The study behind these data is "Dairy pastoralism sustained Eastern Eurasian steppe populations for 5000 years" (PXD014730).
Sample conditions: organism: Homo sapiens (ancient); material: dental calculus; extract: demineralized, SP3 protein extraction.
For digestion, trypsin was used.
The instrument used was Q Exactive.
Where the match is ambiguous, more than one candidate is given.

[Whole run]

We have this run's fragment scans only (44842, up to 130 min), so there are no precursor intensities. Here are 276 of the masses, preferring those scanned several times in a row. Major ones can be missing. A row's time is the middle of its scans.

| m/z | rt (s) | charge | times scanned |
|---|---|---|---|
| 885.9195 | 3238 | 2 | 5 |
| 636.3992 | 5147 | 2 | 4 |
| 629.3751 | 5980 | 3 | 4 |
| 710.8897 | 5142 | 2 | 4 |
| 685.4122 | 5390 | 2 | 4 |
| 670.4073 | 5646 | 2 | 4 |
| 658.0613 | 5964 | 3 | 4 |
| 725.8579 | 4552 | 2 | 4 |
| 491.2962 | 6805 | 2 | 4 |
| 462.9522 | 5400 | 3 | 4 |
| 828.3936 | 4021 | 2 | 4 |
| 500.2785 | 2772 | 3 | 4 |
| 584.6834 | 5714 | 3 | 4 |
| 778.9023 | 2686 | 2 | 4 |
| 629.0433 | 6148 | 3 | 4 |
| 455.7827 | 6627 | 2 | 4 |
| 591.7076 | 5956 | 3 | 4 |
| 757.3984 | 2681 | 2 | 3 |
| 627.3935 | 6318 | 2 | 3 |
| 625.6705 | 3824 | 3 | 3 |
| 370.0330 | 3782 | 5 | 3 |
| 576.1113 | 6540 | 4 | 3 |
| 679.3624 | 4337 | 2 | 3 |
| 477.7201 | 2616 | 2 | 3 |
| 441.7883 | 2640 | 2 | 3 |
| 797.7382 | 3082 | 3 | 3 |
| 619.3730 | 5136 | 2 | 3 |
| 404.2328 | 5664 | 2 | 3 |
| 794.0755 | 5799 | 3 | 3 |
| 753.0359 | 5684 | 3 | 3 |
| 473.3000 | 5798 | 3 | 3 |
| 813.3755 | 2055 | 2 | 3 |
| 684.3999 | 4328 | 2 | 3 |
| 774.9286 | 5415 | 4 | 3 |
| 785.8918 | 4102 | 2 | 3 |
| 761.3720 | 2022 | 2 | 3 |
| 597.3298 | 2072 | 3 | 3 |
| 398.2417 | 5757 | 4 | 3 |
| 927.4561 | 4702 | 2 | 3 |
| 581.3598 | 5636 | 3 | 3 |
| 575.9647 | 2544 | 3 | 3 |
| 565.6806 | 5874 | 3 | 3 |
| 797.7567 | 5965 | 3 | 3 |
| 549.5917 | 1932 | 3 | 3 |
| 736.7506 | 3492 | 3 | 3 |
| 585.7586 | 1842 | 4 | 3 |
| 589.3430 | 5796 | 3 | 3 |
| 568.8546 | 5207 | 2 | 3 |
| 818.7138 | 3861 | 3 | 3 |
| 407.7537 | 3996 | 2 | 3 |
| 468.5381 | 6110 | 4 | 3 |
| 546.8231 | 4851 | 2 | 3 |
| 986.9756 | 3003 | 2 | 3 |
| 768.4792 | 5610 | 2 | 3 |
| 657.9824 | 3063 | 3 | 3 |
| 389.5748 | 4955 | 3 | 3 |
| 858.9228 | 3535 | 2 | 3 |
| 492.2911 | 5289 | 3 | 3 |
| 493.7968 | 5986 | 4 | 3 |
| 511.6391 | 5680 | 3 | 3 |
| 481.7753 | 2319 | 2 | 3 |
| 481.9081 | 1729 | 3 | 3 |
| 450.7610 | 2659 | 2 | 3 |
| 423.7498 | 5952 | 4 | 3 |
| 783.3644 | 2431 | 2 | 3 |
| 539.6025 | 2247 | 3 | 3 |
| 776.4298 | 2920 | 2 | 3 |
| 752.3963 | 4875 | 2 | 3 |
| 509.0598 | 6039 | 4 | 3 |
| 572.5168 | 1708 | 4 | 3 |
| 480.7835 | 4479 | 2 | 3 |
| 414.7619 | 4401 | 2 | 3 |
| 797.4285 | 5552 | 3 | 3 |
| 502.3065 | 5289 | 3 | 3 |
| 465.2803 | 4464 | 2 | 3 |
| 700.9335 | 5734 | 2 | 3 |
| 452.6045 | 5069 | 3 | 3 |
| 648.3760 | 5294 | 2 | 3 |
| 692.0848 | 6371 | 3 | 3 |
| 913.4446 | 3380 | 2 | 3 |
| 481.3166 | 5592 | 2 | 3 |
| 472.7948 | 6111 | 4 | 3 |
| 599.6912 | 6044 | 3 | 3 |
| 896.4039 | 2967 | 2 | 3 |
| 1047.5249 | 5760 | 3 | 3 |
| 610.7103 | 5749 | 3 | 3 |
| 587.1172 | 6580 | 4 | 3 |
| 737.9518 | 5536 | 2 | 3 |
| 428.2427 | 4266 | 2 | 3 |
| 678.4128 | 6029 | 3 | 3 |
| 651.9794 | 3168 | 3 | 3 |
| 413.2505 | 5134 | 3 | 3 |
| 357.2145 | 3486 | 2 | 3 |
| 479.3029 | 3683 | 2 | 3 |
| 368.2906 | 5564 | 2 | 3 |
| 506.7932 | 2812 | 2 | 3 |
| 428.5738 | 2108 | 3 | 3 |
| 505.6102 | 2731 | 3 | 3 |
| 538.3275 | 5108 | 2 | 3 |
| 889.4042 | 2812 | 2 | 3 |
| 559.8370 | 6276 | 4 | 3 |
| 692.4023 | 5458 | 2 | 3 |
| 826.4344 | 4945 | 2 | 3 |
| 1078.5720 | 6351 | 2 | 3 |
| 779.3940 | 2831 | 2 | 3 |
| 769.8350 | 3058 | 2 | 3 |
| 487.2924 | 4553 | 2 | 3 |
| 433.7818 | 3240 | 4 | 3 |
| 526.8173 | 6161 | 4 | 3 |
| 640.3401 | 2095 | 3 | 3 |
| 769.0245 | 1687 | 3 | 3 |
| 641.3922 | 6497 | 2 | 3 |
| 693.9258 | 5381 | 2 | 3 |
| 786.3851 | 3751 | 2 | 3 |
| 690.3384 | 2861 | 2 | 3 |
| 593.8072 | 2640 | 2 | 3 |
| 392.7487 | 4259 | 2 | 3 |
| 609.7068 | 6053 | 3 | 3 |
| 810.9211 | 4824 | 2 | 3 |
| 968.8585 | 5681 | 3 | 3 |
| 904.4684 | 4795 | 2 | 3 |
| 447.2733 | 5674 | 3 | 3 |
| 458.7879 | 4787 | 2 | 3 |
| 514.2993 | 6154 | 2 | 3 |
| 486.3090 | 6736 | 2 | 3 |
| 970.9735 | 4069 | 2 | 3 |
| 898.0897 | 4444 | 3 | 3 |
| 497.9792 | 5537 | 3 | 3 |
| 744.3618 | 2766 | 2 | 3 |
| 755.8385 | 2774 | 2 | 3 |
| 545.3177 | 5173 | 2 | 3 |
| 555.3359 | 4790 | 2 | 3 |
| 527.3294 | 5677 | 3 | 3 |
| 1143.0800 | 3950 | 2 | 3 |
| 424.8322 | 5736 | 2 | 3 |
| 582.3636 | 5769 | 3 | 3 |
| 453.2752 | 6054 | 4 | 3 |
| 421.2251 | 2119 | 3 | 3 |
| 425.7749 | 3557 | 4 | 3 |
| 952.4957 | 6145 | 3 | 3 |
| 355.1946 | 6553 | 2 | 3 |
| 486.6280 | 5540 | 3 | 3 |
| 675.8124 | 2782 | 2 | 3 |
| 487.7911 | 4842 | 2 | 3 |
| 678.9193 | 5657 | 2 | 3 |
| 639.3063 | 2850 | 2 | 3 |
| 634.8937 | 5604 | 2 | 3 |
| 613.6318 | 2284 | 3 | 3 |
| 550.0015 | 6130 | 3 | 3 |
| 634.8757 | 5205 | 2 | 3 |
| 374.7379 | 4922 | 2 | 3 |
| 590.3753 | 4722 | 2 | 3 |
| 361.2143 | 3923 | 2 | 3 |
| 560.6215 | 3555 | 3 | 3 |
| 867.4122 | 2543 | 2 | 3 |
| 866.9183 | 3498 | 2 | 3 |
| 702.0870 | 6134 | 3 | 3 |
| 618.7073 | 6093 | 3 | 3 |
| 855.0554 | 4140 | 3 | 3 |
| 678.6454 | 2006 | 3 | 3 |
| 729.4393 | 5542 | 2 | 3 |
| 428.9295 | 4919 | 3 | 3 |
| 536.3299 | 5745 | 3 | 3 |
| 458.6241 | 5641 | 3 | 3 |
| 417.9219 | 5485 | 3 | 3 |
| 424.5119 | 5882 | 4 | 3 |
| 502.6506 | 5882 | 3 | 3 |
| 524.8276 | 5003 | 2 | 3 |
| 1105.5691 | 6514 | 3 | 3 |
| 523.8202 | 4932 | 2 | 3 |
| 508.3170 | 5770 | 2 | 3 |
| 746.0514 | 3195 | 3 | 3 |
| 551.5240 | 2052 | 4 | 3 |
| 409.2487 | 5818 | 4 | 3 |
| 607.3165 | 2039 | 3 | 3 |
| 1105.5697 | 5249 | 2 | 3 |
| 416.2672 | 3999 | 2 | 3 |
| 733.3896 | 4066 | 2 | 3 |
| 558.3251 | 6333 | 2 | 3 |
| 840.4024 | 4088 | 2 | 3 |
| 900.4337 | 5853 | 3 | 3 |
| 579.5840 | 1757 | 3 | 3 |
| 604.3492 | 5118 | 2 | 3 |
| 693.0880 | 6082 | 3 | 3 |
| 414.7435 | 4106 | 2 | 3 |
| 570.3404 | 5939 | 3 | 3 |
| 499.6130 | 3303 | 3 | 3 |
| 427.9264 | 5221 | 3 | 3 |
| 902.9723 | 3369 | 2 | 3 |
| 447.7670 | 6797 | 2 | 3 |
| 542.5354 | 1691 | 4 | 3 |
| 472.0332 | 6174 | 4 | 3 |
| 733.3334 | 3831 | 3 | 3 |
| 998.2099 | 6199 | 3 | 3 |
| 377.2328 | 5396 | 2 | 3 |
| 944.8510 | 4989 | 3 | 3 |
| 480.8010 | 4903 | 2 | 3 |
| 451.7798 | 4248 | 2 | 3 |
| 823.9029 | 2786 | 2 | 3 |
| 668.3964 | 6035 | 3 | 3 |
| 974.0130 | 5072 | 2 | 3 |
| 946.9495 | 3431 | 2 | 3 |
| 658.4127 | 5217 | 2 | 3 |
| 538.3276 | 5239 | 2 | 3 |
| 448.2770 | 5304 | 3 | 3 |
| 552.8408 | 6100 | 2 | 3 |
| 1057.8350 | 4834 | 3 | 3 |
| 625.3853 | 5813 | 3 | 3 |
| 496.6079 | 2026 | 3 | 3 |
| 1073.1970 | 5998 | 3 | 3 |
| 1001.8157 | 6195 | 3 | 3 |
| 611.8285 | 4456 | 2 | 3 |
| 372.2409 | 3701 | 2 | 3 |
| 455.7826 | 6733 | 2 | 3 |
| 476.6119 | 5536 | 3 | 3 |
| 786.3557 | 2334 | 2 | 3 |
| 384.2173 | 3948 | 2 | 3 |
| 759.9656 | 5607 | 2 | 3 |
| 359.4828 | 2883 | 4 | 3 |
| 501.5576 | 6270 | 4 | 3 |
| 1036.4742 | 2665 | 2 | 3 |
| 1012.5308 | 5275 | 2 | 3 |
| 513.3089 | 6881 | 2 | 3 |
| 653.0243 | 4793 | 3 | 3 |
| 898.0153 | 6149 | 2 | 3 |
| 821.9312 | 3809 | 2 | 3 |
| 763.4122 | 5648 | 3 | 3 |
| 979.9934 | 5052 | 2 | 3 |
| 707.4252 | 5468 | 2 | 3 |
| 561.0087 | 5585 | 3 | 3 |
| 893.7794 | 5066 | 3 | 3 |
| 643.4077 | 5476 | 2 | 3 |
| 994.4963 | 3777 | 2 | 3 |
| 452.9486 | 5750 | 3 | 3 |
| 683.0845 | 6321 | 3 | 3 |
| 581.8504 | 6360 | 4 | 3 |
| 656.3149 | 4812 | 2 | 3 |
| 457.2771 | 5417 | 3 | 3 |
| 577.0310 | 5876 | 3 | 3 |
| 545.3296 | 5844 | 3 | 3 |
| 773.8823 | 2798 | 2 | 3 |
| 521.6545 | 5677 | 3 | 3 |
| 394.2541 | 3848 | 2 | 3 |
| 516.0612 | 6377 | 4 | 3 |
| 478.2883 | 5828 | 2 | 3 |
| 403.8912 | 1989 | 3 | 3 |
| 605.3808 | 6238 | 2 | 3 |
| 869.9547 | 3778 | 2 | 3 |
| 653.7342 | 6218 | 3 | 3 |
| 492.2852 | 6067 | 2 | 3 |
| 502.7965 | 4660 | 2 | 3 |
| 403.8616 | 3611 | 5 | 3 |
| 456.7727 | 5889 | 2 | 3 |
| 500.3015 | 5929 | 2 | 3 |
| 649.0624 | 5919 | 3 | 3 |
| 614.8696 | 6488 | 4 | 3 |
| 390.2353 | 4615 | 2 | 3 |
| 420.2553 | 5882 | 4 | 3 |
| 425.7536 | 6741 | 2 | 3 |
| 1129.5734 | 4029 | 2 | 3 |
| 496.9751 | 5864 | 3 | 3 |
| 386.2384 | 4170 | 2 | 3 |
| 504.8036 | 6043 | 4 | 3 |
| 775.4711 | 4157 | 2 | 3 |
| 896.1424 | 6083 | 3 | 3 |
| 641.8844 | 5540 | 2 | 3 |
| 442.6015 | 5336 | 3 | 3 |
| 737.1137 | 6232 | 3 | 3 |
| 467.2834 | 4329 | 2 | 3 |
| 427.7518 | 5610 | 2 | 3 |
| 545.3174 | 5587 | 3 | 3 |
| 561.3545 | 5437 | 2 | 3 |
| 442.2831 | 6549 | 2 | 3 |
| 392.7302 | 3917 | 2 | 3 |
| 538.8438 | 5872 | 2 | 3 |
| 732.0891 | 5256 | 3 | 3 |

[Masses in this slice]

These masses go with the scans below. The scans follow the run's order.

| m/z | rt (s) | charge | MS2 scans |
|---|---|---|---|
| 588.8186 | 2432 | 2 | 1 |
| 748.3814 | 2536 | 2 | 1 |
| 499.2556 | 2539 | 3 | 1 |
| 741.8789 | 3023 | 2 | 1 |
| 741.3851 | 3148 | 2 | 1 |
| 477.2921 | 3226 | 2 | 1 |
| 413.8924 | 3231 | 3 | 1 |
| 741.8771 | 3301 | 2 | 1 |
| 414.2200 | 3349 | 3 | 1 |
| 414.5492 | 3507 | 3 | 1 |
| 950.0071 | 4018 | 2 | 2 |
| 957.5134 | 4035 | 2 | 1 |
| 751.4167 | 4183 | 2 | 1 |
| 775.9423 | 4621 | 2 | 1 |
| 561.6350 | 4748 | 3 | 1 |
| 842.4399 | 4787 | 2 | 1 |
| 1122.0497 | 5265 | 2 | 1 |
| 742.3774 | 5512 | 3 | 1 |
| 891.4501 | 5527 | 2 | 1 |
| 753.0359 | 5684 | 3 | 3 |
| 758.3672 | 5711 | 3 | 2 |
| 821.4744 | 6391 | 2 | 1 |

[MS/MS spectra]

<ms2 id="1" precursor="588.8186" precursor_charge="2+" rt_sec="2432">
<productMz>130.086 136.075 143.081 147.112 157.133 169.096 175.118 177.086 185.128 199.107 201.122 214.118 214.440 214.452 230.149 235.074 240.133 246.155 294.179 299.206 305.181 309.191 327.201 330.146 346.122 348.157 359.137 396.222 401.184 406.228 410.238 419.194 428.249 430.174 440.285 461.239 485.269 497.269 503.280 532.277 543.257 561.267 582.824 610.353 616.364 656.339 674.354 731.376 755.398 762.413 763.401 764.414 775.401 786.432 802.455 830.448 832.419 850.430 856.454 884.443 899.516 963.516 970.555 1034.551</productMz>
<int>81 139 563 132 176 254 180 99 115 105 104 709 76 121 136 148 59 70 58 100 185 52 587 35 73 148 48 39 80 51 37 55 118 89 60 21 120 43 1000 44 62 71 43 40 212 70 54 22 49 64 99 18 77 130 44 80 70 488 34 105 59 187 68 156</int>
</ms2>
Ion assignments:
- y2 +TG, 177.086
- y3 +K, 305.181
- y4 +T, 406.228
- y5 +P, 503.280
- y6 +I, 616.364
- y7 +M(ox), 763.401
- y8 +S, 850.430
- y9 +L, 963.516
- y10 +A, 1034.551
- b2 +AA, 143.081
- b3 +A, 214.118
- b4 +L, 327.201
- b6 +SM(ox), 561.267
- b7 +I, 674.354
- y5-H2O, 485.269
- y8-CH4SO, 786.432
- y8-H2O, 832.419
- y9-CH4SO, 899.516
- y10-CH4SO, 970.555
- b4-H2O, 309.191
- b5-H2O, 396.222
- b6-CH4SO, 497.269
- b6-H2O, 543.257
- b7-CH4SO, 610.353
- b7-H2O, 656.339
- a4, 299.206
- internal-AL-CO, 157.133
- internal-AL, 185.128
- internal-PT, 199.107
- internal-LS, 201.122
- internal-TK, 230.149
- internal-SM(ox), 235.074
- internal-LSM(ox)-H2O, 330.146
- internal-LSM(ox), 348.157
- internal-ALSM(ox), 419.194
- internal-PTKT, 428.249
- internal-IPTK, 440.285
- internal-LSM(ox)I, 461.239
Plausible peptides:
1. AAALSM(ox)IPTKTG, high, 99%

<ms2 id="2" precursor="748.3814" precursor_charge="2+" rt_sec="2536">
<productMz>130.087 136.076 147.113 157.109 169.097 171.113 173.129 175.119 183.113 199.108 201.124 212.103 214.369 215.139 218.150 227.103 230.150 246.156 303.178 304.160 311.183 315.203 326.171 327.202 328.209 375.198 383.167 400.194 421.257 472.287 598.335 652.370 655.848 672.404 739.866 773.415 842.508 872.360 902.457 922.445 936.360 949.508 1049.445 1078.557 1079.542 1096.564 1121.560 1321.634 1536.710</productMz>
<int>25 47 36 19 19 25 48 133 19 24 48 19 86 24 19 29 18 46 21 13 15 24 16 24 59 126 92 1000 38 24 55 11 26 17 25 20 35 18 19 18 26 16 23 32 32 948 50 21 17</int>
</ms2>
Ion assignments:
- y1 +R, 175.119
- y2 +E, 304.160
- y3 +A, 375.198
- y7, 773.415
- y8 +Q(deam), 902.457
- y10 +PP, 1096.564
- b4, 400.194
- b9, 949.508
- b11 +GN(deam), 1121.560
- b13 +AE, 1321.634
- y1-H2O, 157.109
- y10-H2O, 1078.557
- y10-NH3, 1079.542
- b4-NH3, 383.167
- prec-NH3++, 739.866
- internal-IG, 171.113
- internal-PQ(deam)-CO, 199.108
- internal-PQ(deam), 227.103
Plausible peptides:
1. RAGDPPQ(deam)LIGN(deam)AER, high, 99%

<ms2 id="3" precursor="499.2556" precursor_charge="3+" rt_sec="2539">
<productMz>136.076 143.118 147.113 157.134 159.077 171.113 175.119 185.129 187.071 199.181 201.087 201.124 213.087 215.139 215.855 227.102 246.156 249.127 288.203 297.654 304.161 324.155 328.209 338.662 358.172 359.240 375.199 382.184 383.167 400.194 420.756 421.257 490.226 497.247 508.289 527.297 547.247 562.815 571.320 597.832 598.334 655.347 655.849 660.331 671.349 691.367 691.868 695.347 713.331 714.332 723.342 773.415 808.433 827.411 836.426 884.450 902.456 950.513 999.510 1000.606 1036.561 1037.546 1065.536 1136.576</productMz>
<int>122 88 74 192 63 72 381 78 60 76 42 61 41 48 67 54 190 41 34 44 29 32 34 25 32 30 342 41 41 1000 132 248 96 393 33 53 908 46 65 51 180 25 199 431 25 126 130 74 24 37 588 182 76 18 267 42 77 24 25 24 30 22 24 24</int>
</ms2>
The same neutral mass as scan 2, in a different charge state and at about the same time. Shared peaks include that scan's b4, y1, y2, y3, y7 and y8.
Ion assignments:
- y1 +R, 175.119
- y2 +E, 304.161
- y3 +A, 375.199
- y4 +N(deam), 490.226
- y5 +G, 547.247
- y6 +I, 660.331
- y7 +L, 773.415
- y8 +Q(deam), 902.456
- y9 +P, 999.510
- b4, 400.194
- b5 +P, 497.247
- b5++, 249.127
- b6++ +P, 297.654
- b7 +Q(deam), 723.342
- b8 +L, 836.426
- y3-NH3, 358.172
- y8-H2O, 884.450
- b4-H2O, 382.184
- b4-NH3, 383.167
- a7, 695.347
- a8, 808.433
- internal-IG-CO, 143.118
- internal-N(deam)A-CO, 159.077
- internal-IG, 171.113
- internal-N(deam)A, 187.071
- internal-AE, 201.087
- internal-DP, 213.087
- internal-PQ(deam), 227.102
- internal-PPQ(deam), 324.155
Plausible peptides:
1. RAGDPPQ(deam)LIGN(deam)AER, high, 99%

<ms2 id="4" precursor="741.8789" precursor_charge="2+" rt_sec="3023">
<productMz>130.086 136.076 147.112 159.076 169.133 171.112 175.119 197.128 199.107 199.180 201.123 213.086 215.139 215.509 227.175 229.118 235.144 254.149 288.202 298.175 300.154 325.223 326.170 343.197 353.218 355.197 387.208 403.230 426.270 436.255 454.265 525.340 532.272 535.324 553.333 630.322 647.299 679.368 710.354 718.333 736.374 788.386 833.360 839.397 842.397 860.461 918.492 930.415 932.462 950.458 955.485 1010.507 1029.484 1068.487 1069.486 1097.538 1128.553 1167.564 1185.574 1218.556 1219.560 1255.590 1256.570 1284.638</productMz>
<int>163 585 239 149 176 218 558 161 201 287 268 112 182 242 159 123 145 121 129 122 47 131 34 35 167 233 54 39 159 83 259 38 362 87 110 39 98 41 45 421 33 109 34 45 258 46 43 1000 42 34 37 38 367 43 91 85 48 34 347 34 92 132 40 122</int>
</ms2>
Ion assignments:
- y1 +R, 175.119
- y3 +LN(deam), 403.230
- y4 +E, 532.272
- y5 +D, 647.299
- y6 +A, 718.333
- y7 +N(deam), 833.360
- y8 +P, 930.415
- y9 +V, 1029.484
- y10 +V, 1128.553
- y11 +G, 1185.574
- y12 +V, 1284.638
- b2 +TP, 199.107
- b3 +V, 298.175
- b4 +G, 355.197
- b5 +V, 454.265
- b6 +V, 553.333
- y11-H2O, 1167.564
- b5-H2O, 436.255
- b6-H2O, 535.324
- a2, 171.112
- a5, 426.270
- a6, 525.340
- internal-PV-CO, 169.133
- internal-PV, 197.128
- internal-LN(deam)-CO, 201.123
- internal-PN(deam), 213.086
- internal-LN(deam), 229.118
- internal-PVG, 254.149
- internal-PVGV, 353.218
Plausible peptides:
1. TPVGVVPN(deam)ADELN(deam)R, high, 99%

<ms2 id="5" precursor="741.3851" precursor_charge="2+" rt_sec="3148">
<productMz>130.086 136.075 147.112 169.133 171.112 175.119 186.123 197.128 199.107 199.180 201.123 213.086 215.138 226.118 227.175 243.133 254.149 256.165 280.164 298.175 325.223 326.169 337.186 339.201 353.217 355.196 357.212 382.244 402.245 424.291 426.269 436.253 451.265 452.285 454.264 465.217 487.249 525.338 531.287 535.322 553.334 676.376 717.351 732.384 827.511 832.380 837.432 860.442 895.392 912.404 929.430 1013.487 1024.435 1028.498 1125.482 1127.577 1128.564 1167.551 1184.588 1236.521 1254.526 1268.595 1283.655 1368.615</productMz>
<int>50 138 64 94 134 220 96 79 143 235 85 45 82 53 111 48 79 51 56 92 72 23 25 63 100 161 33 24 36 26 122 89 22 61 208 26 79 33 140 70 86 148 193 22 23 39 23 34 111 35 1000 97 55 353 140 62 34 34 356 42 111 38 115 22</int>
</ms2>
Relative to scan 4, this peptide measures about 0.99 Da lighter. Shared peaks include scan 4's b2, b3, b4, b5, b6 and y1. Moved by the same mass: scan 4's y3 to 402.245, y4 to 531.287, y6 to 717.351, y7 to 832.380, y8 to 929.430.
Ion assignments:
- y1 +R, 175.119
- y3 +LN, 402.245
- y4 +E, 531.287
- y6 +AD, 717.351
- y7 +N(deam), 832.380
- y8 +P, 929.430
- y8++, 465.217
- y9 +V, 1028.498
- y11 +GV, 1184.588
- y12 +V, 1283.655
- b2 +TP, 199.107
- b3 +V, 298.175
- b4 +G, 355.196
- b5 +V, 454.264
- b6 +V, 553.334
- y8-NH3, 912.404
- y11-NH3, 1167.551
- b3-H2O, 280.164
- b4-H2O, 337.186
- b5-H2O, 436.253
- b6-H2O, 535.322
- a2, 171.112
- a5, 426.269
- a6, 525.338
- internal-PV-CO, 169.133
- internal-PV, 197.128
- internal-PN(deam), 213.086
- internal-EL-CO, 215.138
- internal-EL, 243.133
- internal-PVG, 254.149
- internal-VGV, 256.165
- internal-PVGV, 353.217
- internal-PVGVV, 452.285
Plausible peptides:
1. TPVGVVPN(deam)ADELNR, high, 99%

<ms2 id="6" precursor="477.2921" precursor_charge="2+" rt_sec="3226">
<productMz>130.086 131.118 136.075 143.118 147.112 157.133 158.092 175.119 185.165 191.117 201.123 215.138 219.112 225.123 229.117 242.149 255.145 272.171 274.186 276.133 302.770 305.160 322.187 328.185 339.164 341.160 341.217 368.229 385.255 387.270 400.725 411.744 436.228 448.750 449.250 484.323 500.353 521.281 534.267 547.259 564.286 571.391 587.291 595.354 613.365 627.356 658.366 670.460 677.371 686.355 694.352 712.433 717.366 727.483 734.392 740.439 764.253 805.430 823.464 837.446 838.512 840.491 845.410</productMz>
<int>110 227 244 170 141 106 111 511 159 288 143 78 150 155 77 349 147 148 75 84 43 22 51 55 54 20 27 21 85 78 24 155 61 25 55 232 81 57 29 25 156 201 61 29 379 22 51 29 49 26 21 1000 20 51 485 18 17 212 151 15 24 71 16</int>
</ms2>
Ion assignments:
- y1 +R, 175.119
- y2 +P, 272.171
- y3 +L, 385.255
- y4 +V, 484.323
- y5 +E, 613.365
- y6 +V, 712.433
- y7 +Q, 840.491
- b2 +LQ, 242.149
- b3 +V, 341.217
- y1-NH3, 158.092
- y2-NH3, 255.145
- y3-NH3, 368.229
- y5-H2O, 595.354
- y7-NH3, 823.464
- y7-H2O++, 411.744
- b2-NH3, 225.123
- internal-VE-CO, 201.123
- internal-VE, 229.117
- internal-VEV, 328.185
Plausible peptides:
1. LQVEVLPR, high, 99%

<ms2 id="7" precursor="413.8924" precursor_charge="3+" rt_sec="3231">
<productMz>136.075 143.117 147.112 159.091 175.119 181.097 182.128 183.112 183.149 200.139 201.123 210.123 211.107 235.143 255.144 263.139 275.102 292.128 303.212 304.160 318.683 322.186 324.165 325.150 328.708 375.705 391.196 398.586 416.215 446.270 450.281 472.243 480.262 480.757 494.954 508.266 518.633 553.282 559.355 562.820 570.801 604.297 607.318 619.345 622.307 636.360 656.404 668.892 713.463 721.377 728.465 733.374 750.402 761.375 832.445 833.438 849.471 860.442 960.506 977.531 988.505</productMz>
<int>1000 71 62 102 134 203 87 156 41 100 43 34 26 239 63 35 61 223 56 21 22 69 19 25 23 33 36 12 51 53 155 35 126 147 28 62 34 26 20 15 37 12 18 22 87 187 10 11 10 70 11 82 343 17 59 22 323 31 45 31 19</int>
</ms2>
Ion assignments:
- y1 +K, 147.112
- y2 +R, 303.212
- y3 +F, 450.281
- y4 +W, 636.360
- y4++, 318.683
- y5 +N, 750.402
- y5++, 375.705
- y6 +V, 849.471
- y7 +Q, 977.531
- y8++ +Y, 570.801
- b2 +VY, 263.139
- b3 +Q, 391.196
- y5-NH3, 733.374
- y6-NH3, 832.445
- y7-NH3, 960.506
- y7-NH3++, 480.757
- a2, 235.143
- internal-YQ, 292.128
- internal-NWFR, 604.297
- Y immonium, 136.075
- W immonium, 159.091
Plausible peptides:
1. VYQVNWFRK, high, 99%

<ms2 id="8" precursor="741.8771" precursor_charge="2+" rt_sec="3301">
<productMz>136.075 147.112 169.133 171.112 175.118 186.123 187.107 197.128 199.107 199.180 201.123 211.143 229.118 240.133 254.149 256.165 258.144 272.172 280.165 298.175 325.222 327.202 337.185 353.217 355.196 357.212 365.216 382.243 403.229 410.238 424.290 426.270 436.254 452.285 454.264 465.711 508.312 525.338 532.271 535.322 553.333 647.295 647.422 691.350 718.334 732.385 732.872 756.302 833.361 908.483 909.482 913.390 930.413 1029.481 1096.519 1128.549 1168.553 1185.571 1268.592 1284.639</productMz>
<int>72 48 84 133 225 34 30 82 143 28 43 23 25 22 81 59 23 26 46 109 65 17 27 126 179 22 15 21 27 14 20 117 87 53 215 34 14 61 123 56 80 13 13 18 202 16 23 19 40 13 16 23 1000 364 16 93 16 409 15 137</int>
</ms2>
The same precursor as scan 4, but 5 min later. Shared peaks include that scan's y5, y6, y7, y8, y9, y10, y11 and y12.
Ion assignments:
- y1 +R, 175.118
- y3 +LN(deam), 403.229
- y4 +E, 532.271
- y5 +D, 647.295
- y6 +A, 718.334
- y7 +N(deam), 833.361
- y8 +P, 930.413
- y8++, 465.711
- y9 +V, 1029.481
- y10 +V, 1128.549
- y11 +G, 1185.571
- y12 +V, 1284.639
- y13++ +P, 691.350
- b2 +TP, 199.107
- b3 +V, 298.175
- b4 +G, 355.196
- b5 +V, 454.264
- b6 +V, 553.333
- y8-NH3, 913.390
- y11-NH3, 1168.553
- b3-H2O, 280.165
- b4-H2O, 337.185
- b5-H2O, 436.254
- b6-H2O, 535.322
- a2, 171.112
- a4, 327.202
- a5, 426.270
- a6, 525.338
- prec-H2O++, 732.872
- internal-PV-CO, 169.133
- internal-PV, 197.128
- internal-LN(deam)-CO, 201.123
- internal-LN(deam), 229.118
- internal-PVG, 254.149
- internal-VGV, 256.165
- internal-PVGV, 353.217
- internal-PVGVV, 452.285
Plausible peptides:
1. TPVGVVPN(deam)ADELN(deam)R, high, 99%

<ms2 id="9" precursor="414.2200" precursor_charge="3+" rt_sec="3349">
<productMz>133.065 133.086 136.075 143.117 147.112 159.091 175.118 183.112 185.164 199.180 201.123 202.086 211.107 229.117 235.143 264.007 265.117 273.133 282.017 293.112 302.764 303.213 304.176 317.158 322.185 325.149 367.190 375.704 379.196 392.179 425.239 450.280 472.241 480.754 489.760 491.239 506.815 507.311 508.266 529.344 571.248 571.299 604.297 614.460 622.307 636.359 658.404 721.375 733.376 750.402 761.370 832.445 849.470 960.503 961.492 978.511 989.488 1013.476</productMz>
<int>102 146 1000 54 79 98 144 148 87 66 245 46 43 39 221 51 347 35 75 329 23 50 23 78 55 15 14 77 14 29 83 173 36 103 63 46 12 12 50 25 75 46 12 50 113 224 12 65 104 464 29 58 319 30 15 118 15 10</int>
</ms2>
Compared with scan 7, the neutral mass is about 0.98 Da heavier. Shared peaks include scan 7's y1, y2, y3, y4, y5, y5++ and y6. Moved by the same mass: scan 7's b3 to 392.179, y7 to 978.511.
Ion assignments:
- y1 +K, 147.112
- y2 +R, 303.213
- y3 +F, 450.280
- y4 +W, 636.359
- y5 +N, 750.402
- y5++, 375.704
- y6 +V, 849.470
- y6++, 425.239
- y7 +Q(deam), 978.511
- y7++, 489.760
- b3 +VYQ(deam), 392.179
- y5-NH3, 733.376
- y5-NH3++, 367.190
- y6-NH3, 832.445
- y7-NH3, 961.492
- a2, 235.143
- internal-Q(deam)V-CO, 201.123
- internal-Q(deam)V, 229.117
- internal-YQ(deam)-CO, 265.117
- internal-YQ(deam), 293.112
- internal-FR, 304.176
- internal-NWFR, 604.297
- Y immonium, 136.075
- W immonium, 159.091
Plausible peptides:
1. VYQ(deam)VNWFRK, high, 99%

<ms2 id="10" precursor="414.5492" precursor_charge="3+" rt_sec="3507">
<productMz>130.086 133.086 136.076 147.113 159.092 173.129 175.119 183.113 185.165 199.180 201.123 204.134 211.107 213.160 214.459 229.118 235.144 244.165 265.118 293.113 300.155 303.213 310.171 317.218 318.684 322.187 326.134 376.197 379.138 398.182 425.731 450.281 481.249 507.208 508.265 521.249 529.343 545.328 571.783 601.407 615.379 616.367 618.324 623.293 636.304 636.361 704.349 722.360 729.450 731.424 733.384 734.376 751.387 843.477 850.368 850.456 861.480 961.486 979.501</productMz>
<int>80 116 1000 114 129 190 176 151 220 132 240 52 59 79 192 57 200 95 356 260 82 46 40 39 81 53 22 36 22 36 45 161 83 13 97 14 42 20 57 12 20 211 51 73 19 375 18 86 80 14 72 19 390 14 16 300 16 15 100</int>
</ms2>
Compared with scan 9, the neutral mass is about 0.99 Da heavier. Shared peaks include that scan's y1, y2, y3 and y4. Shifted by that mass, divided by the ion's charge: scan 9's y5 to 751.387, y5++ to 376.197, y6 to 850.456, y6++ to 425.731, y7 to 979.501.
Ion assignments:
- y1 +K, 147.113
- y2 +R, 303.213
- y3 +F, 450.281
- y4 +W, 636.361
- y4++, 318.684
- y5 +N(deam), 751.387
- y5++, 376.197
- y6 +V, 850.456
- y6++, 425.731
- y7 +Q(deam), 979.501
- y8++ +Y, 571.783
- y1-NH3, 130.086
- y4-NH3++, 310.171
- a2, 235.144
- internal-Q(deam)V-CO, 201.123
- internal-Q(deam)V, 229.118
- internal-YQ(deam)-CO, 265.118
- internal-YQ(deam), 293.113
- internal-YQ(deam)VN(deam), 507.208
- Y immonium, 136.076
- W immonium, 159.092
Plausible peptides:
1. VYQ(deam)VN(deam)WFRK, high, 99%

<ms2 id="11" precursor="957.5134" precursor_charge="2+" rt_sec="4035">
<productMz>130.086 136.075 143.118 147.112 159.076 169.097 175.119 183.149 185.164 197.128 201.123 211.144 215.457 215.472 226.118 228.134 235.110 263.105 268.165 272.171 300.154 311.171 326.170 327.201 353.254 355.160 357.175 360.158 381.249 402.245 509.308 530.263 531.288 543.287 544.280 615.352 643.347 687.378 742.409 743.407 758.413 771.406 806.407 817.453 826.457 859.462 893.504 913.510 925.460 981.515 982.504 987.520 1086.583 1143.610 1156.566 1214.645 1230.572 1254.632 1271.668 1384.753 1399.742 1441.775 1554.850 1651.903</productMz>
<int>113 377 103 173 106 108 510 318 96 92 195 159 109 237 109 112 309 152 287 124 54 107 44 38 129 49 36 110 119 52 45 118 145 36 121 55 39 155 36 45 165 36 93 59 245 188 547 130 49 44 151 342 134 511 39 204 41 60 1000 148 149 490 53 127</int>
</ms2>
Ion assignments:
- y1 +R, 175.119
- y3 +IN, 402.245
- y4 +E, 531.288
- y6 +GV, 687.378
- y7 +A, 758.413
- y8 +T, 859.462
- y9 +Q, 987.520
- y10 +V, 1086.583
- y11 +G, 1143.610
- y12 +A, 1214.645
- y13 +G, 1271.668
- y14 +L, 1384.753
- y15 +G, 1441.775
- y16 +I, 1554.850
- y17 +P, 1651.903
- y17++, 826.457
- b2 +M(diox)V, 263.105
- b3 +P, 360.158
- b5 +IG, 530.263
- b6 +L, 643.347
- b8 +GA, 771.406
- y13-NH3, 1254.632
- y17-H2O++, 817.453
- a2, 235.110
- a6, 615.352
- a8, 743.407
- internal-PI-CO, 183.149
- internal-VP, 197.128
- internal-PI, 211.144
- internal-VQ, 228.134
- internal-PIG, 268.165
- internal-EIN, 357.175
- internal-PIGL, 381.249
- internal-PIGLGA, 509.308
Plausible peptides:
1. M(diox)VPIGLGAGVQTAGVEINR, fairly high, 85%

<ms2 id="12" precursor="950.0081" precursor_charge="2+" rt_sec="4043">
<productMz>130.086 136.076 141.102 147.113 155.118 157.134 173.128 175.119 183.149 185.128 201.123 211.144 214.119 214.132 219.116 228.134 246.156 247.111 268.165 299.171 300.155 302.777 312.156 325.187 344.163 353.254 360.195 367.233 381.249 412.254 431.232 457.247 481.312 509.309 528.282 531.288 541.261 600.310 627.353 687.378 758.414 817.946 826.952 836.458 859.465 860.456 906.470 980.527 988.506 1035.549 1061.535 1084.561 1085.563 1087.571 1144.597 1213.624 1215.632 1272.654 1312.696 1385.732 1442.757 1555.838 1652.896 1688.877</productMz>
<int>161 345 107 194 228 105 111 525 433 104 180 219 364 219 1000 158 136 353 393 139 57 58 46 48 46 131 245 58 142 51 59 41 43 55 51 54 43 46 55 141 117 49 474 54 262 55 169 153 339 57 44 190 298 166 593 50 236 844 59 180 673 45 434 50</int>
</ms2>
Relative to scan 11, this peptide measures about 15.01 Da lighter. Recurring here: that scan's y1, y4, y6, y7 and y8.
Ion assignments:
- y1 +R, 175.119
- y4 +EIN, 531.288
- y6 +GV, 687.378
- y7 +A, 758.414
- y8 +T, 859.465
- y9 +Q(deam), 988.506
- y10 +V, 1087.571
- y11 +G, 1144.597
- y12 +A, 1215.632
- y13 +G, 1272.654
- y14 +L, 1385.732
- y15 +G, 1442.757
- y16 +I, 1555.838
- y17 +P, 1652.896
- y17++, 826.952
- b2 +M(ox)V, 247.111
- b3 +P, 344.163
- b4 +I, 457.247
- b6 +GL, 627.353
- y17-H2O++, 817.946
- a2, 219.116
- internal-PI-CO, 183.149
- internal-PI, 211.144
- internal-IN, 228.134
- internal-PIG, 268.165
- internal-GLGA, 299.171
- internal-VPIG, 367.233
- internal-PIGL, 381.249
- internal-PIGLGA, 509.309
Plausible peptides:
1. M(ox)VPIGLGAGVQ(deam)TAGVEINR, high, 99%

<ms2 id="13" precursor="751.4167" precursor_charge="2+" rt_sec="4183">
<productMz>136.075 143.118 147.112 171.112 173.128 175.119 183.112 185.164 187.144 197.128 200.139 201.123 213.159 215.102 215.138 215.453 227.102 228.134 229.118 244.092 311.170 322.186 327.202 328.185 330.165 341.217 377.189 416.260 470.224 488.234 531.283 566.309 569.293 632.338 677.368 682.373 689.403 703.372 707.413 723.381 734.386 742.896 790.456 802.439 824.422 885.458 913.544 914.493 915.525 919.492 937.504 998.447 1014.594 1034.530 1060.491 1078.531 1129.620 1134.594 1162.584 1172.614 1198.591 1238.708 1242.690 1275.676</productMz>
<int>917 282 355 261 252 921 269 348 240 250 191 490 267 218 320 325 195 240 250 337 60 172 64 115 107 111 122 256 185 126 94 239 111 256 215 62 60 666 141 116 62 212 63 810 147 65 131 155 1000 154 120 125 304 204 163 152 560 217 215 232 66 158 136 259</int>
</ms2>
Ion assignments:
- y1 +R, 175.119
- y4 +VAA, 416.260
- y5 +D, 531.283
- y6 +T, 632.338
- y7 +A, 703.372
- y8 +V, 802.439
- y9 +L, 915.525
- y10 +V, 1014.594
- y11 +D, 1129.620
- b5, 488.234
- b5-H2O, 470.224
- b6-H2O, 569.293
- b7-H2O, 682.373
- prec-NH3++, 742.896
- internal-LDV, 328.185
- internal-TLD, 330.165
Plausible peptides:
1. TGTLDVLVATDVAAR, high, 99%

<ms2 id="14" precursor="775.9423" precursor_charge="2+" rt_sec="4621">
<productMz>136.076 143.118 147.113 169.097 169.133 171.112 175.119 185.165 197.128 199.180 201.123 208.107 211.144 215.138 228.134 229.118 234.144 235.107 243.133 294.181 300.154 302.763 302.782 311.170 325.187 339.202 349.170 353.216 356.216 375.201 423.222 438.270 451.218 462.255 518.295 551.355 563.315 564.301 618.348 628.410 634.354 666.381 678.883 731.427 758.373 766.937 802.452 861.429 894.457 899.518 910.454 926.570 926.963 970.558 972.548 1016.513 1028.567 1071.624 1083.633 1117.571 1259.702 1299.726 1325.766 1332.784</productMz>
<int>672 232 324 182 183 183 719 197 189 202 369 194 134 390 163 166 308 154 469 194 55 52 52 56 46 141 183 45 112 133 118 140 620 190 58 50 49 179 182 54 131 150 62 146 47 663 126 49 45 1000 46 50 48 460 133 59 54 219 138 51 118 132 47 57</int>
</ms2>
Ion assignments:
- y1 +K, 147.113
- y2 +S, 234.144
- y3 +D, 349.170
- y4 +I, 462.255
- y6 +GV, 618.348
- y7 +L, 731.427
- y9 +PA, 899.518
- y10 +A, 970.558
- y11 +L, 1083.633
- y13 +IE, 1325.766
- b3 +QPI, 339.202
- b2-H2O, 208.107
- b4-NH3, 451.218
- b5-H2O, 563.315
- b5-NH3, 564.301
- b6-H2O, 634.354
- b10-H2O, 972.548
- b11-H2O, 1071.624
- b13-H2O, 1299.726
- prec-H2O++, 766.937
- internal-LG-CO, 143.118
- internal-AP, 169.097
- internal-LG, 171.112
- internal-ID-CO, 201.123
- internal-PI, 211.144
- internal-IE-CO, 215.138
- internal-ID, 229.118
- internal-IE, 243.133
- internal-LAPA, 353.216
- internal-IEL, 356.216
- internal-PALGV, 438.270
- internal-PALGVI, 551.355
Plausible peptides:
1. QPIELAPALGVIDSK, high, 99%

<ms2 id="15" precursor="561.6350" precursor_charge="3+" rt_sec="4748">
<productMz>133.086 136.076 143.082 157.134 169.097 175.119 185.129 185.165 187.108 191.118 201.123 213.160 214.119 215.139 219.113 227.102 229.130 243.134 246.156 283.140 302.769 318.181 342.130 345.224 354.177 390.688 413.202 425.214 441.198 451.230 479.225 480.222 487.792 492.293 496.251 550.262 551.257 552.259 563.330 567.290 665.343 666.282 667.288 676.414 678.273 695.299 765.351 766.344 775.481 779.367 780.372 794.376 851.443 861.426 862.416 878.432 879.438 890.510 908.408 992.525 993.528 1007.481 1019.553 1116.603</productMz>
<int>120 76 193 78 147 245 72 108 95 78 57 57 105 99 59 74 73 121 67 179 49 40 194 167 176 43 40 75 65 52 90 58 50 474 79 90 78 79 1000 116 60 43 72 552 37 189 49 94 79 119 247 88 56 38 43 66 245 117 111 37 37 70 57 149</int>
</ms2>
Ion assignments:
- y1 +R, 175.119
- y2 +A, 246.156
- y3 +V, 345.224
- y4 +F, 492.293
- y5 +A, 563.330
- y6 +I, 676.414
- y7 +V, 775.481
- y8 +D, 890.510
- y9 +E, 1019.553
- y10 +P, 1116.603
- b2 +AA, 143.082
- b3 +A, 214.119
- b6 +PAN, 496.251
- b7 +A, 567.290
- b10 +PED, 908.408
- b11 +V, 1007.481
- y2-NH3, 229.130
- b6-NH3, 479.225
- b7-NH3, 550.262
- internal-IA-CO, 157.134
- internal-AP, 169.097
- internal-IA, 185.129
- internal-VI-CO, 185.165
- internal-AF-CO, 191.118
- internal-VI, 213.160
- internal-AF, 219.113
- internal-PE, 227.102
- internal-PAN, 283.140
- internal-AFV, 318.181
- internal-PED, 342.130
- internal-APAN, 354.177
- internal-PEDV, 441.198
- internal-PANAP, 451.230
Plausible peptides:
1. AAAPANAPEDVIAFVAR, high, 99%

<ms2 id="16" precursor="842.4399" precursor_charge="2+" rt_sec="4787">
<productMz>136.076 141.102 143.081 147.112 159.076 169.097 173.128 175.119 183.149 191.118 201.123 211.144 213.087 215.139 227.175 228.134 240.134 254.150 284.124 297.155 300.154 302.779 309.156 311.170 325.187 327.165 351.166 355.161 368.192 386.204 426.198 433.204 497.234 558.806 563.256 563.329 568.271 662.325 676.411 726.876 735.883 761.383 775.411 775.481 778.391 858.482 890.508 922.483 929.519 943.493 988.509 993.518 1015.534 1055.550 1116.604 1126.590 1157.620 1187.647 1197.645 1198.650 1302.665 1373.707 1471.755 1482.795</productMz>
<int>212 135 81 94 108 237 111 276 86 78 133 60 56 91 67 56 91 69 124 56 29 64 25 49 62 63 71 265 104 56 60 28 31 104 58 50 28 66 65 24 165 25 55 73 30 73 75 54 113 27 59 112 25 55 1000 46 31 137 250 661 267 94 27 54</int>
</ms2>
Against scan 15, this peptide measures about 0.98 Da heavier. Shared peaks include that scan's b2, y1, y5, y6, y7, y8 and y10. Moved by the same mass: scan 15's b6 to 497.234, b7 to 568.271.
Ion assignments:
- y1 +R, 175.119
- y5, 563.329
- y6 +I, 676.411
- y7 +V, 775.481
- y8 +D, 890.508
- y10 +PE, 1116.604
- y10++, 558.806
- y11 +A, 1187.647
- y12 +N(deam), 1302.665
- y13 +A, 1373.707
- y14++ +P, 735.883
- b2 +AA, 143.081
- b4 +AP, 311.170
- b6 +AN(deam), 497.234
- b7 +A, 568.271
- y14-H2O++, 726.876
- internal-AAP, 240.134
- internal-PAN(deam), 284.124
- internal-APAN(deam), 355.161
Plausible peptides:
1. AAAPAN(deam)APEDVIAFVAR, high, 99%

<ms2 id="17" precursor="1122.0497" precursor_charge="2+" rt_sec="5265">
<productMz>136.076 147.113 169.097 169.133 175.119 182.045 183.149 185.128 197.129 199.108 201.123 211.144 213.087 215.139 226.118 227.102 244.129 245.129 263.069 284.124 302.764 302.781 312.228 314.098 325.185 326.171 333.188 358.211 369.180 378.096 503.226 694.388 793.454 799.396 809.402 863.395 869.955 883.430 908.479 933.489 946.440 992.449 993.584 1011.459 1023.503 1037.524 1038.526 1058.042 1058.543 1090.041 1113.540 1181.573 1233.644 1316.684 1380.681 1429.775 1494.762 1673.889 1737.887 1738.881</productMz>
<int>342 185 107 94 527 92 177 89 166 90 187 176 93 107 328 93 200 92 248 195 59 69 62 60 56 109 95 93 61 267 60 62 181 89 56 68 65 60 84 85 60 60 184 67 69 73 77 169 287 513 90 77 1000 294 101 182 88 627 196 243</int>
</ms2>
Ion assignments:
- y1 +R, 175.119
- y3 +TG, 333.188
- y6 +FTI, 694.388
- y7 +V, 793.454
- y8 +D, 908.479
- y9 +E, 1037.524
- b2 +DM(ox), 263.069
- b3 +D, 378.096
- b7, 863.395
- b3-CH4SO, 314.098
- b7-CH4SO, 799.396
- b16-NH3++, 946.440
- y9 M+1, 1038.526
Plausible peptides:
1. DM(ox)DKPFLMPIEDVFTITGR as its M+2 isotope, high, 99%

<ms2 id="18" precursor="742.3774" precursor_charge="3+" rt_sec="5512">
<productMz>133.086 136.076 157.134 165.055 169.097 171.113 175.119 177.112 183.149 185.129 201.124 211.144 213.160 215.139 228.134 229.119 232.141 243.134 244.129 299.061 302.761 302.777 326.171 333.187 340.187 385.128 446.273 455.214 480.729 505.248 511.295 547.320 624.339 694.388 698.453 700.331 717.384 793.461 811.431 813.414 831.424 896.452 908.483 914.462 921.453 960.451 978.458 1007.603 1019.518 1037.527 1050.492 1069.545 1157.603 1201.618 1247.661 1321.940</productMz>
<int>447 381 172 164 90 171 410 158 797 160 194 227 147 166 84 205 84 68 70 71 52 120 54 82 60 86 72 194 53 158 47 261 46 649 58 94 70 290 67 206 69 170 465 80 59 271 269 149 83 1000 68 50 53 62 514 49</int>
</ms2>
Ion assignments:
- y1 +R, 175.119
- y2 +G, 232.141
- y3 +T, 333.187
- y4 +I, 446.273
- y5 +T, 547.320
- y6 +F, 694.388
- y7 +V, 793.461
- y8 +D, 908.483
- y9 +E, 1037.527
- y11 +PI, 1247.661
- y11++, 624.339
- y9-H2O, 1019.518
- internal-PI-CO, 183.149
- internal-PI, 211.144
- internal-TI, 215.139
- internal-IE, 243.134
- internal-DK, 244.129
- internal-PIE, 340.187
- internal-PIED, 455.214
Plausible peptides:
1. DMDKPFLMPIEDVFTITGR, fairly high, 90%

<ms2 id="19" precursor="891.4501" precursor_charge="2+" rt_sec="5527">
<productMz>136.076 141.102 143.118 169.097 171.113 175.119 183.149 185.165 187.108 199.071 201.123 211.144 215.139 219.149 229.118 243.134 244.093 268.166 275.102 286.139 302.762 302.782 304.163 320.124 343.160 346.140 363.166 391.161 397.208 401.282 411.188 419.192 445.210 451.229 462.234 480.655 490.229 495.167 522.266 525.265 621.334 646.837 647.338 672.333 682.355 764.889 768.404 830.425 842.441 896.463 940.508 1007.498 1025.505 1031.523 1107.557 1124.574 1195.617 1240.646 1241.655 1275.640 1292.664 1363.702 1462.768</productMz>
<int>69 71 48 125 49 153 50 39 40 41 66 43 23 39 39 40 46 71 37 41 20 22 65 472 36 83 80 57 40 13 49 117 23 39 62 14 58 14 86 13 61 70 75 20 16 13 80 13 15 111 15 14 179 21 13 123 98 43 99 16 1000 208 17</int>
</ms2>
Ion assignments:
- y1 +R, 175.119
- y2 +E, 304.163
- y3 +F, 451.229
- y4 +A, 522.266
- y5 +V, 621.334
- y6 +F, 768.404
- y7 +Q, 896.463
- y8 +E, 1025.505
- y9 +V, 1124.574
- y10 +A, 1195.617
- y11 +P, 1292.664
- y11++, 646.837
- y12 +A, 1363.702
- y12++, 682.355
- y13 +V, 1462.768
- b3 +DGF, 320.124
- b4 +V, 419.192
- b5 +A, 490.229
- y8-H2O, 1007.498
- y9-NH3, 1107.557
- y11-NH3, 1275.640
- a5, 462.234
- internal-AP-CO, 141.102
- internal-VA-CO, 143.118
- internal-AP, 169.097
- internal-VA, 171.113
- internal-VE-CO, 201.123
- internal-VE, 229.118
- internal-VAP, 268.166
- internal-PAVE, 397.208
- internal-PAVEQ, 525.265
- internal-PAVEQF, 672.333
- y11++ M+1, 647.338
Plausible peptides:
1. DGFVAPAVEQFVAFER, high, 99%

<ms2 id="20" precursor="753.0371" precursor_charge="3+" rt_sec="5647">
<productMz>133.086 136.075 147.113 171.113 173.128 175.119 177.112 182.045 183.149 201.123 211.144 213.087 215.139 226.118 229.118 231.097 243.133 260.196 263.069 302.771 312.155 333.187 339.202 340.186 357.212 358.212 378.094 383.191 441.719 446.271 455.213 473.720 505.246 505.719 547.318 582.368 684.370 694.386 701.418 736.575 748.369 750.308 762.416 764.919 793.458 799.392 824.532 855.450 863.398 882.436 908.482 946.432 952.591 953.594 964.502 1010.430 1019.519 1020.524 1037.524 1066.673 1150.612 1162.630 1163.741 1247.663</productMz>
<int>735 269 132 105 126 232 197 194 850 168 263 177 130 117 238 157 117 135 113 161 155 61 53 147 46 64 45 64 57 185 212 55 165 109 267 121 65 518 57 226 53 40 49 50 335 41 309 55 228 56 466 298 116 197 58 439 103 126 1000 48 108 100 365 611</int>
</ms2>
Against scan 18, the neutral mass is about 31.98 Da heavier. The peaks in common include that scan's y3, y4, y5, y6, y7, y8, y9 and y11.
Ion assignments:
- y1 +R, 175.119
- y3 +TG, 333.187
- y4 +I, 446.271
- y5 +T, 547.318
- y6 +F, 694.386
- y7 +V, 793.458
- y8 +D, 908.482
- y9 +E, 1037.524
- y10 +I, 1150.612
- y11 +P, 1247.663
- b2 +DM(ox), 263.069
- b3 +D, 378.094
- b6 +KPF, 750.308
- b7 +L, 863.398
- b8 +M(ox), 1010.430
- b8++, 505.719
- y9-H2O, 1019.519
- b7-CH4SO, 799.392
- b8-CH4SO, 946.432
- internal-PIE, 340.186
- internal-PFL, 358.212
- internal-PIED, 455.213
- internal-PFLM(ox), 505.246
- y9-H2O M+1, 1020.524
Plausible peptides:
1. DM(ox)DKPFLM(ox)PIEDVFTITGR, high, 99%

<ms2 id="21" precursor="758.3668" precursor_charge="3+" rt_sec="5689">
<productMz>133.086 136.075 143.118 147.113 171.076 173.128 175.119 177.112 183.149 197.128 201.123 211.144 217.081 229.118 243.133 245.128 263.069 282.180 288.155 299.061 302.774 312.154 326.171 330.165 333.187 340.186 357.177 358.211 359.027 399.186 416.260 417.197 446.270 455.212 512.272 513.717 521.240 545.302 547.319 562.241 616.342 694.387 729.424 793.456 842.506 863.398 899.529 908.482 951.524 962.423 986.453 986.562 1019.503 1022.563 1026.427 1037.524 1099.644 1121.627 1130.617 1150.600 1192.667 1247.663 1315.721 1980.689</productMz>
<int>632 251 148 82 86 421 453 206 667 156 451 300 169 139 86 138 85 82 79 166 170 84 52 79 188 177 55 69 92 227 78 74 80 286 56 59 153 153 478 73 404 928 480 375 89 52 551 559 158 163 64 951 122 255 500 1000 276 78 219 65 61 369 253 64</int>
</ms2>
Against scan 20, this peptide measures about 15.99 Da heavier. Recurring here: that scan's y4, y5, y6, y7, y8, y9, y10 and y11. Moved by the same mass, divided by the ion's charge: scan 20's b8 to 1026.427, b8++ to 513.717.
Ion assignments:
- y1 +R, 175.119
- y3 +TG, 333.187
- y4 +I, 446.270
- y5 +T, 547.319
- y6 +F, 694.387
- y7 +V, 793.456
- y8 +D, 908.482
- y9 +E, 1037.524
- y10 +I, 1150.600
- y11 +P, 1247.663
- b2 +DM(ox), 263.069
- b7, 863.398
- b8 +M(diox), 1026.427
- b8++, 513.717
- b9++ +P, 562.241
- y9-H2O, 1019.503
- b8-CH4SO, 962.423
- internal-PIE, 340.186
- internal-PFL, 358.211
- internal-PIED, 455.212
- internal-PFLM(diox), 521.240
Plausible peptides:
1. DM(ox)DKPFLM(diox)PIEDVFTITGR, fairly high, 85%

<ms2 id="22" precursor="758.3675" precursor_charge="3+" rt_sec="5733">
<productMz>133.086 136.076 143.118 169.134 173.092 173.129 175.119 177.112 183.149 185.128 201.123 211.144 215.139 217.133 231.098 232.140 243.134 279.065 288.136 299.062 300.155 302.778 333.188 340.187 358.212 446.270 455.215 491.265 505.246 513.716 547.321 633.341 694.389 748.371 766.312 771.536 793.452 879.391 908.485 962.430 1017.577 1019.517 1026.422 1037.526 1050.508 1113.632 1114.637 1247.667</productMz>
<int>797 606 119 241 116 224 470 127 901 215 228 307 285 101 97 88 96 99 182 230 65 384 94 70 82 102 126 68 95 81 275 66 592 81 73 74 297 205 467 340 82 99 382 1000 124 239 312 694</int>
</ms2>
The same precursor as scan 21. A modification may sit on another residue here, which would move the fragments between the two sites. The peaks in common include scan 21's y3, y4, y5, y6, y7, y8, y9 and y11.
Ion assignments:
- y1 +R, 175.119
- y2 +G, 232.140
- y3 +T, 333.188
- y4 +I, 446.270
- y5 +T, 547.321
- y6 +F, 694.389
- y7 +V, 793.452
- y8 +D, 908.485
- y9 +E, 1037.526
- y11 +PI, 1247.667
- b2 +DM(diox), 279.065
- b6, 766.312
- b7 +L, 879.391
- b8 +M(ox), 1026.422
- b8++, 513.716
- y9-H2O, 1019.517
- b8-CH4SO, 962.430
- internal-PI-CO, 183.149
- internal-PI, 211.144
- internal-TI, 215.139
- internal-IE, 243.134
- internal-PIE, 340.187
- internal-PFL, 358.212
- internal-PIED, 455.215
- internal-PFLM(ox), 505.246
Plausible peptides:
1. DM(diox)DKPFLM(ox)PIEDVFTITGR, fairly high, 85%

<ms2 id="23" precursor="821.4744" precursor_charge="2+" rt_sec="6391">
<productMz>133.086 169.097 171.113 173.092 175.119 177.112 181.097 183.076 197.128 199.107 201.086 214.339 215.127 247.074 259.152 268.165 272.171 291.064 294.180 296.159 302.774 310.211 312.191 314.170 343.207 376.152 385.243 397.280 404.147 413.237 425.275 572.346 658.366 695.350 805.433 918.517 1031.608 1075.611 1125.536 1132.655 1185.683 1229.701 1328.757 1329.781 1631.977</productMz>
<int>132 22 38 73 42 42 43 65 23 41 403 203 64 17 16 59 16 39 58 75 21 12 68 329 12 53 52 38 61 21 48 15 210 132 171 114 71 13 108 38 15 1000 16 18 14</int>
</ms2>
Ion assignments:
- y1 +R, 175.119
- y2 +P, 272.171
- y3 +A, 343.207
- y6 +PFA, 658.366
- y7 +F, 805.433
- y8 +L, 918.517
- y9 +L, 1031.608
- y10 +T, 1132.655
- y11 +P, 1229.701
- b2 +EA, 201.086
- b3 +L, 314.170
- b4 +V, 413.237
- b2-H2O, 183.076
- b3-H2O, 296.159
- a2, 173.092
- a4, 385.243
- internal-AP, 169.097
- internal-PT-CO, 171.113
- internal-PT-H2O, 181.097
- internal-VP, 197.128
- internal-PT, 199.107
- internal-PTL-H2O, 294.180
- internal-LVP, 310.211
- internal-PTL, 312.191
- internal-PTLL, 425.275
- internal-PTLLF, 572.346
Plausible peptides:
1. EALVPTLLFPFAAPR, high, 99%

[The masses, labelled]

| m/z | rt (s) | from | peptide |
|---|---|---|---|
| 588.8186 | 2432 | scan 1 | AAALSM(ox)IPTKTG |
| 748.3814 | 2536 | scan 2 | RAGDPPQ(deam)LIGN(deam)AER |
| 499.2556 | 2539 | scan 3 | RAGDPPQ(deam)LIGN(deam)AER |
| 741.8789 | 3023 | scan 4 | TPVGVVPN(deam)ADELN(deam)R |
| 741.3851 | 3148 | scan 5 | TPVGVVPN(deam)ADELNR |
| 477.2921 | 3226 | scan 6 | LQVEVLPR |
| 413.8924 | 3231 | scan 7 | VYQVNWFRK |
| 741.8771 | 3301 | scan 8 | TPVGVVPN(deam)ADELN(deam)R |
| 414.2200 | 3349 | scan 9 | VYQ(deam)VNWFRK |
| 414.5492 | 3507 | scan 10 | VYQ(deam)VN(deam)WFRK |
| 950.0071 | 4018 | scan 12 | M(ox)VPIGLGAGVQ(deam)TAGVEINR |
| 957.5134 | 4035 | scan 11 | M(diox)VPIGLGAGVQTAGVEINR |
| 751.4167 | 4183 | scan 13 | TGTLDVLVATDVAAR |
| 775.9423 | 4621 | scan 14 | QPIELAPALGVIDSK |
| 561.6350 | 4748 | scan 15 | AAAPANAPEDVIAFVAR |
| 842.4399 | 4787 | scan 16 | AAAPAN(deam)APEDVIAFVAR |
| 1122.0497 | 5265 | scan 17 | DM(ox)DKPFLMPIEDVFTITGR as its M+2 isotope |
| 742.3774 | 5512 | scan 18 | DMDKPFLMPIEDVFTITGR |
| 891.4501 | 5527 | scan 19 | DGFVAPAVEQFVAFER |
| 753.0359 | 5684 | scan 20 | DM(ox)DKPFLM(ox)PIEDVFTITGR |
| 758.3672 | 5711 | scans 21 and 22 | DM(diox)DKPFLM(ox)PIEDVFTITGR |
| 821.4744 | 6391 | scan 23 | EALVPTLLFPFAAPR |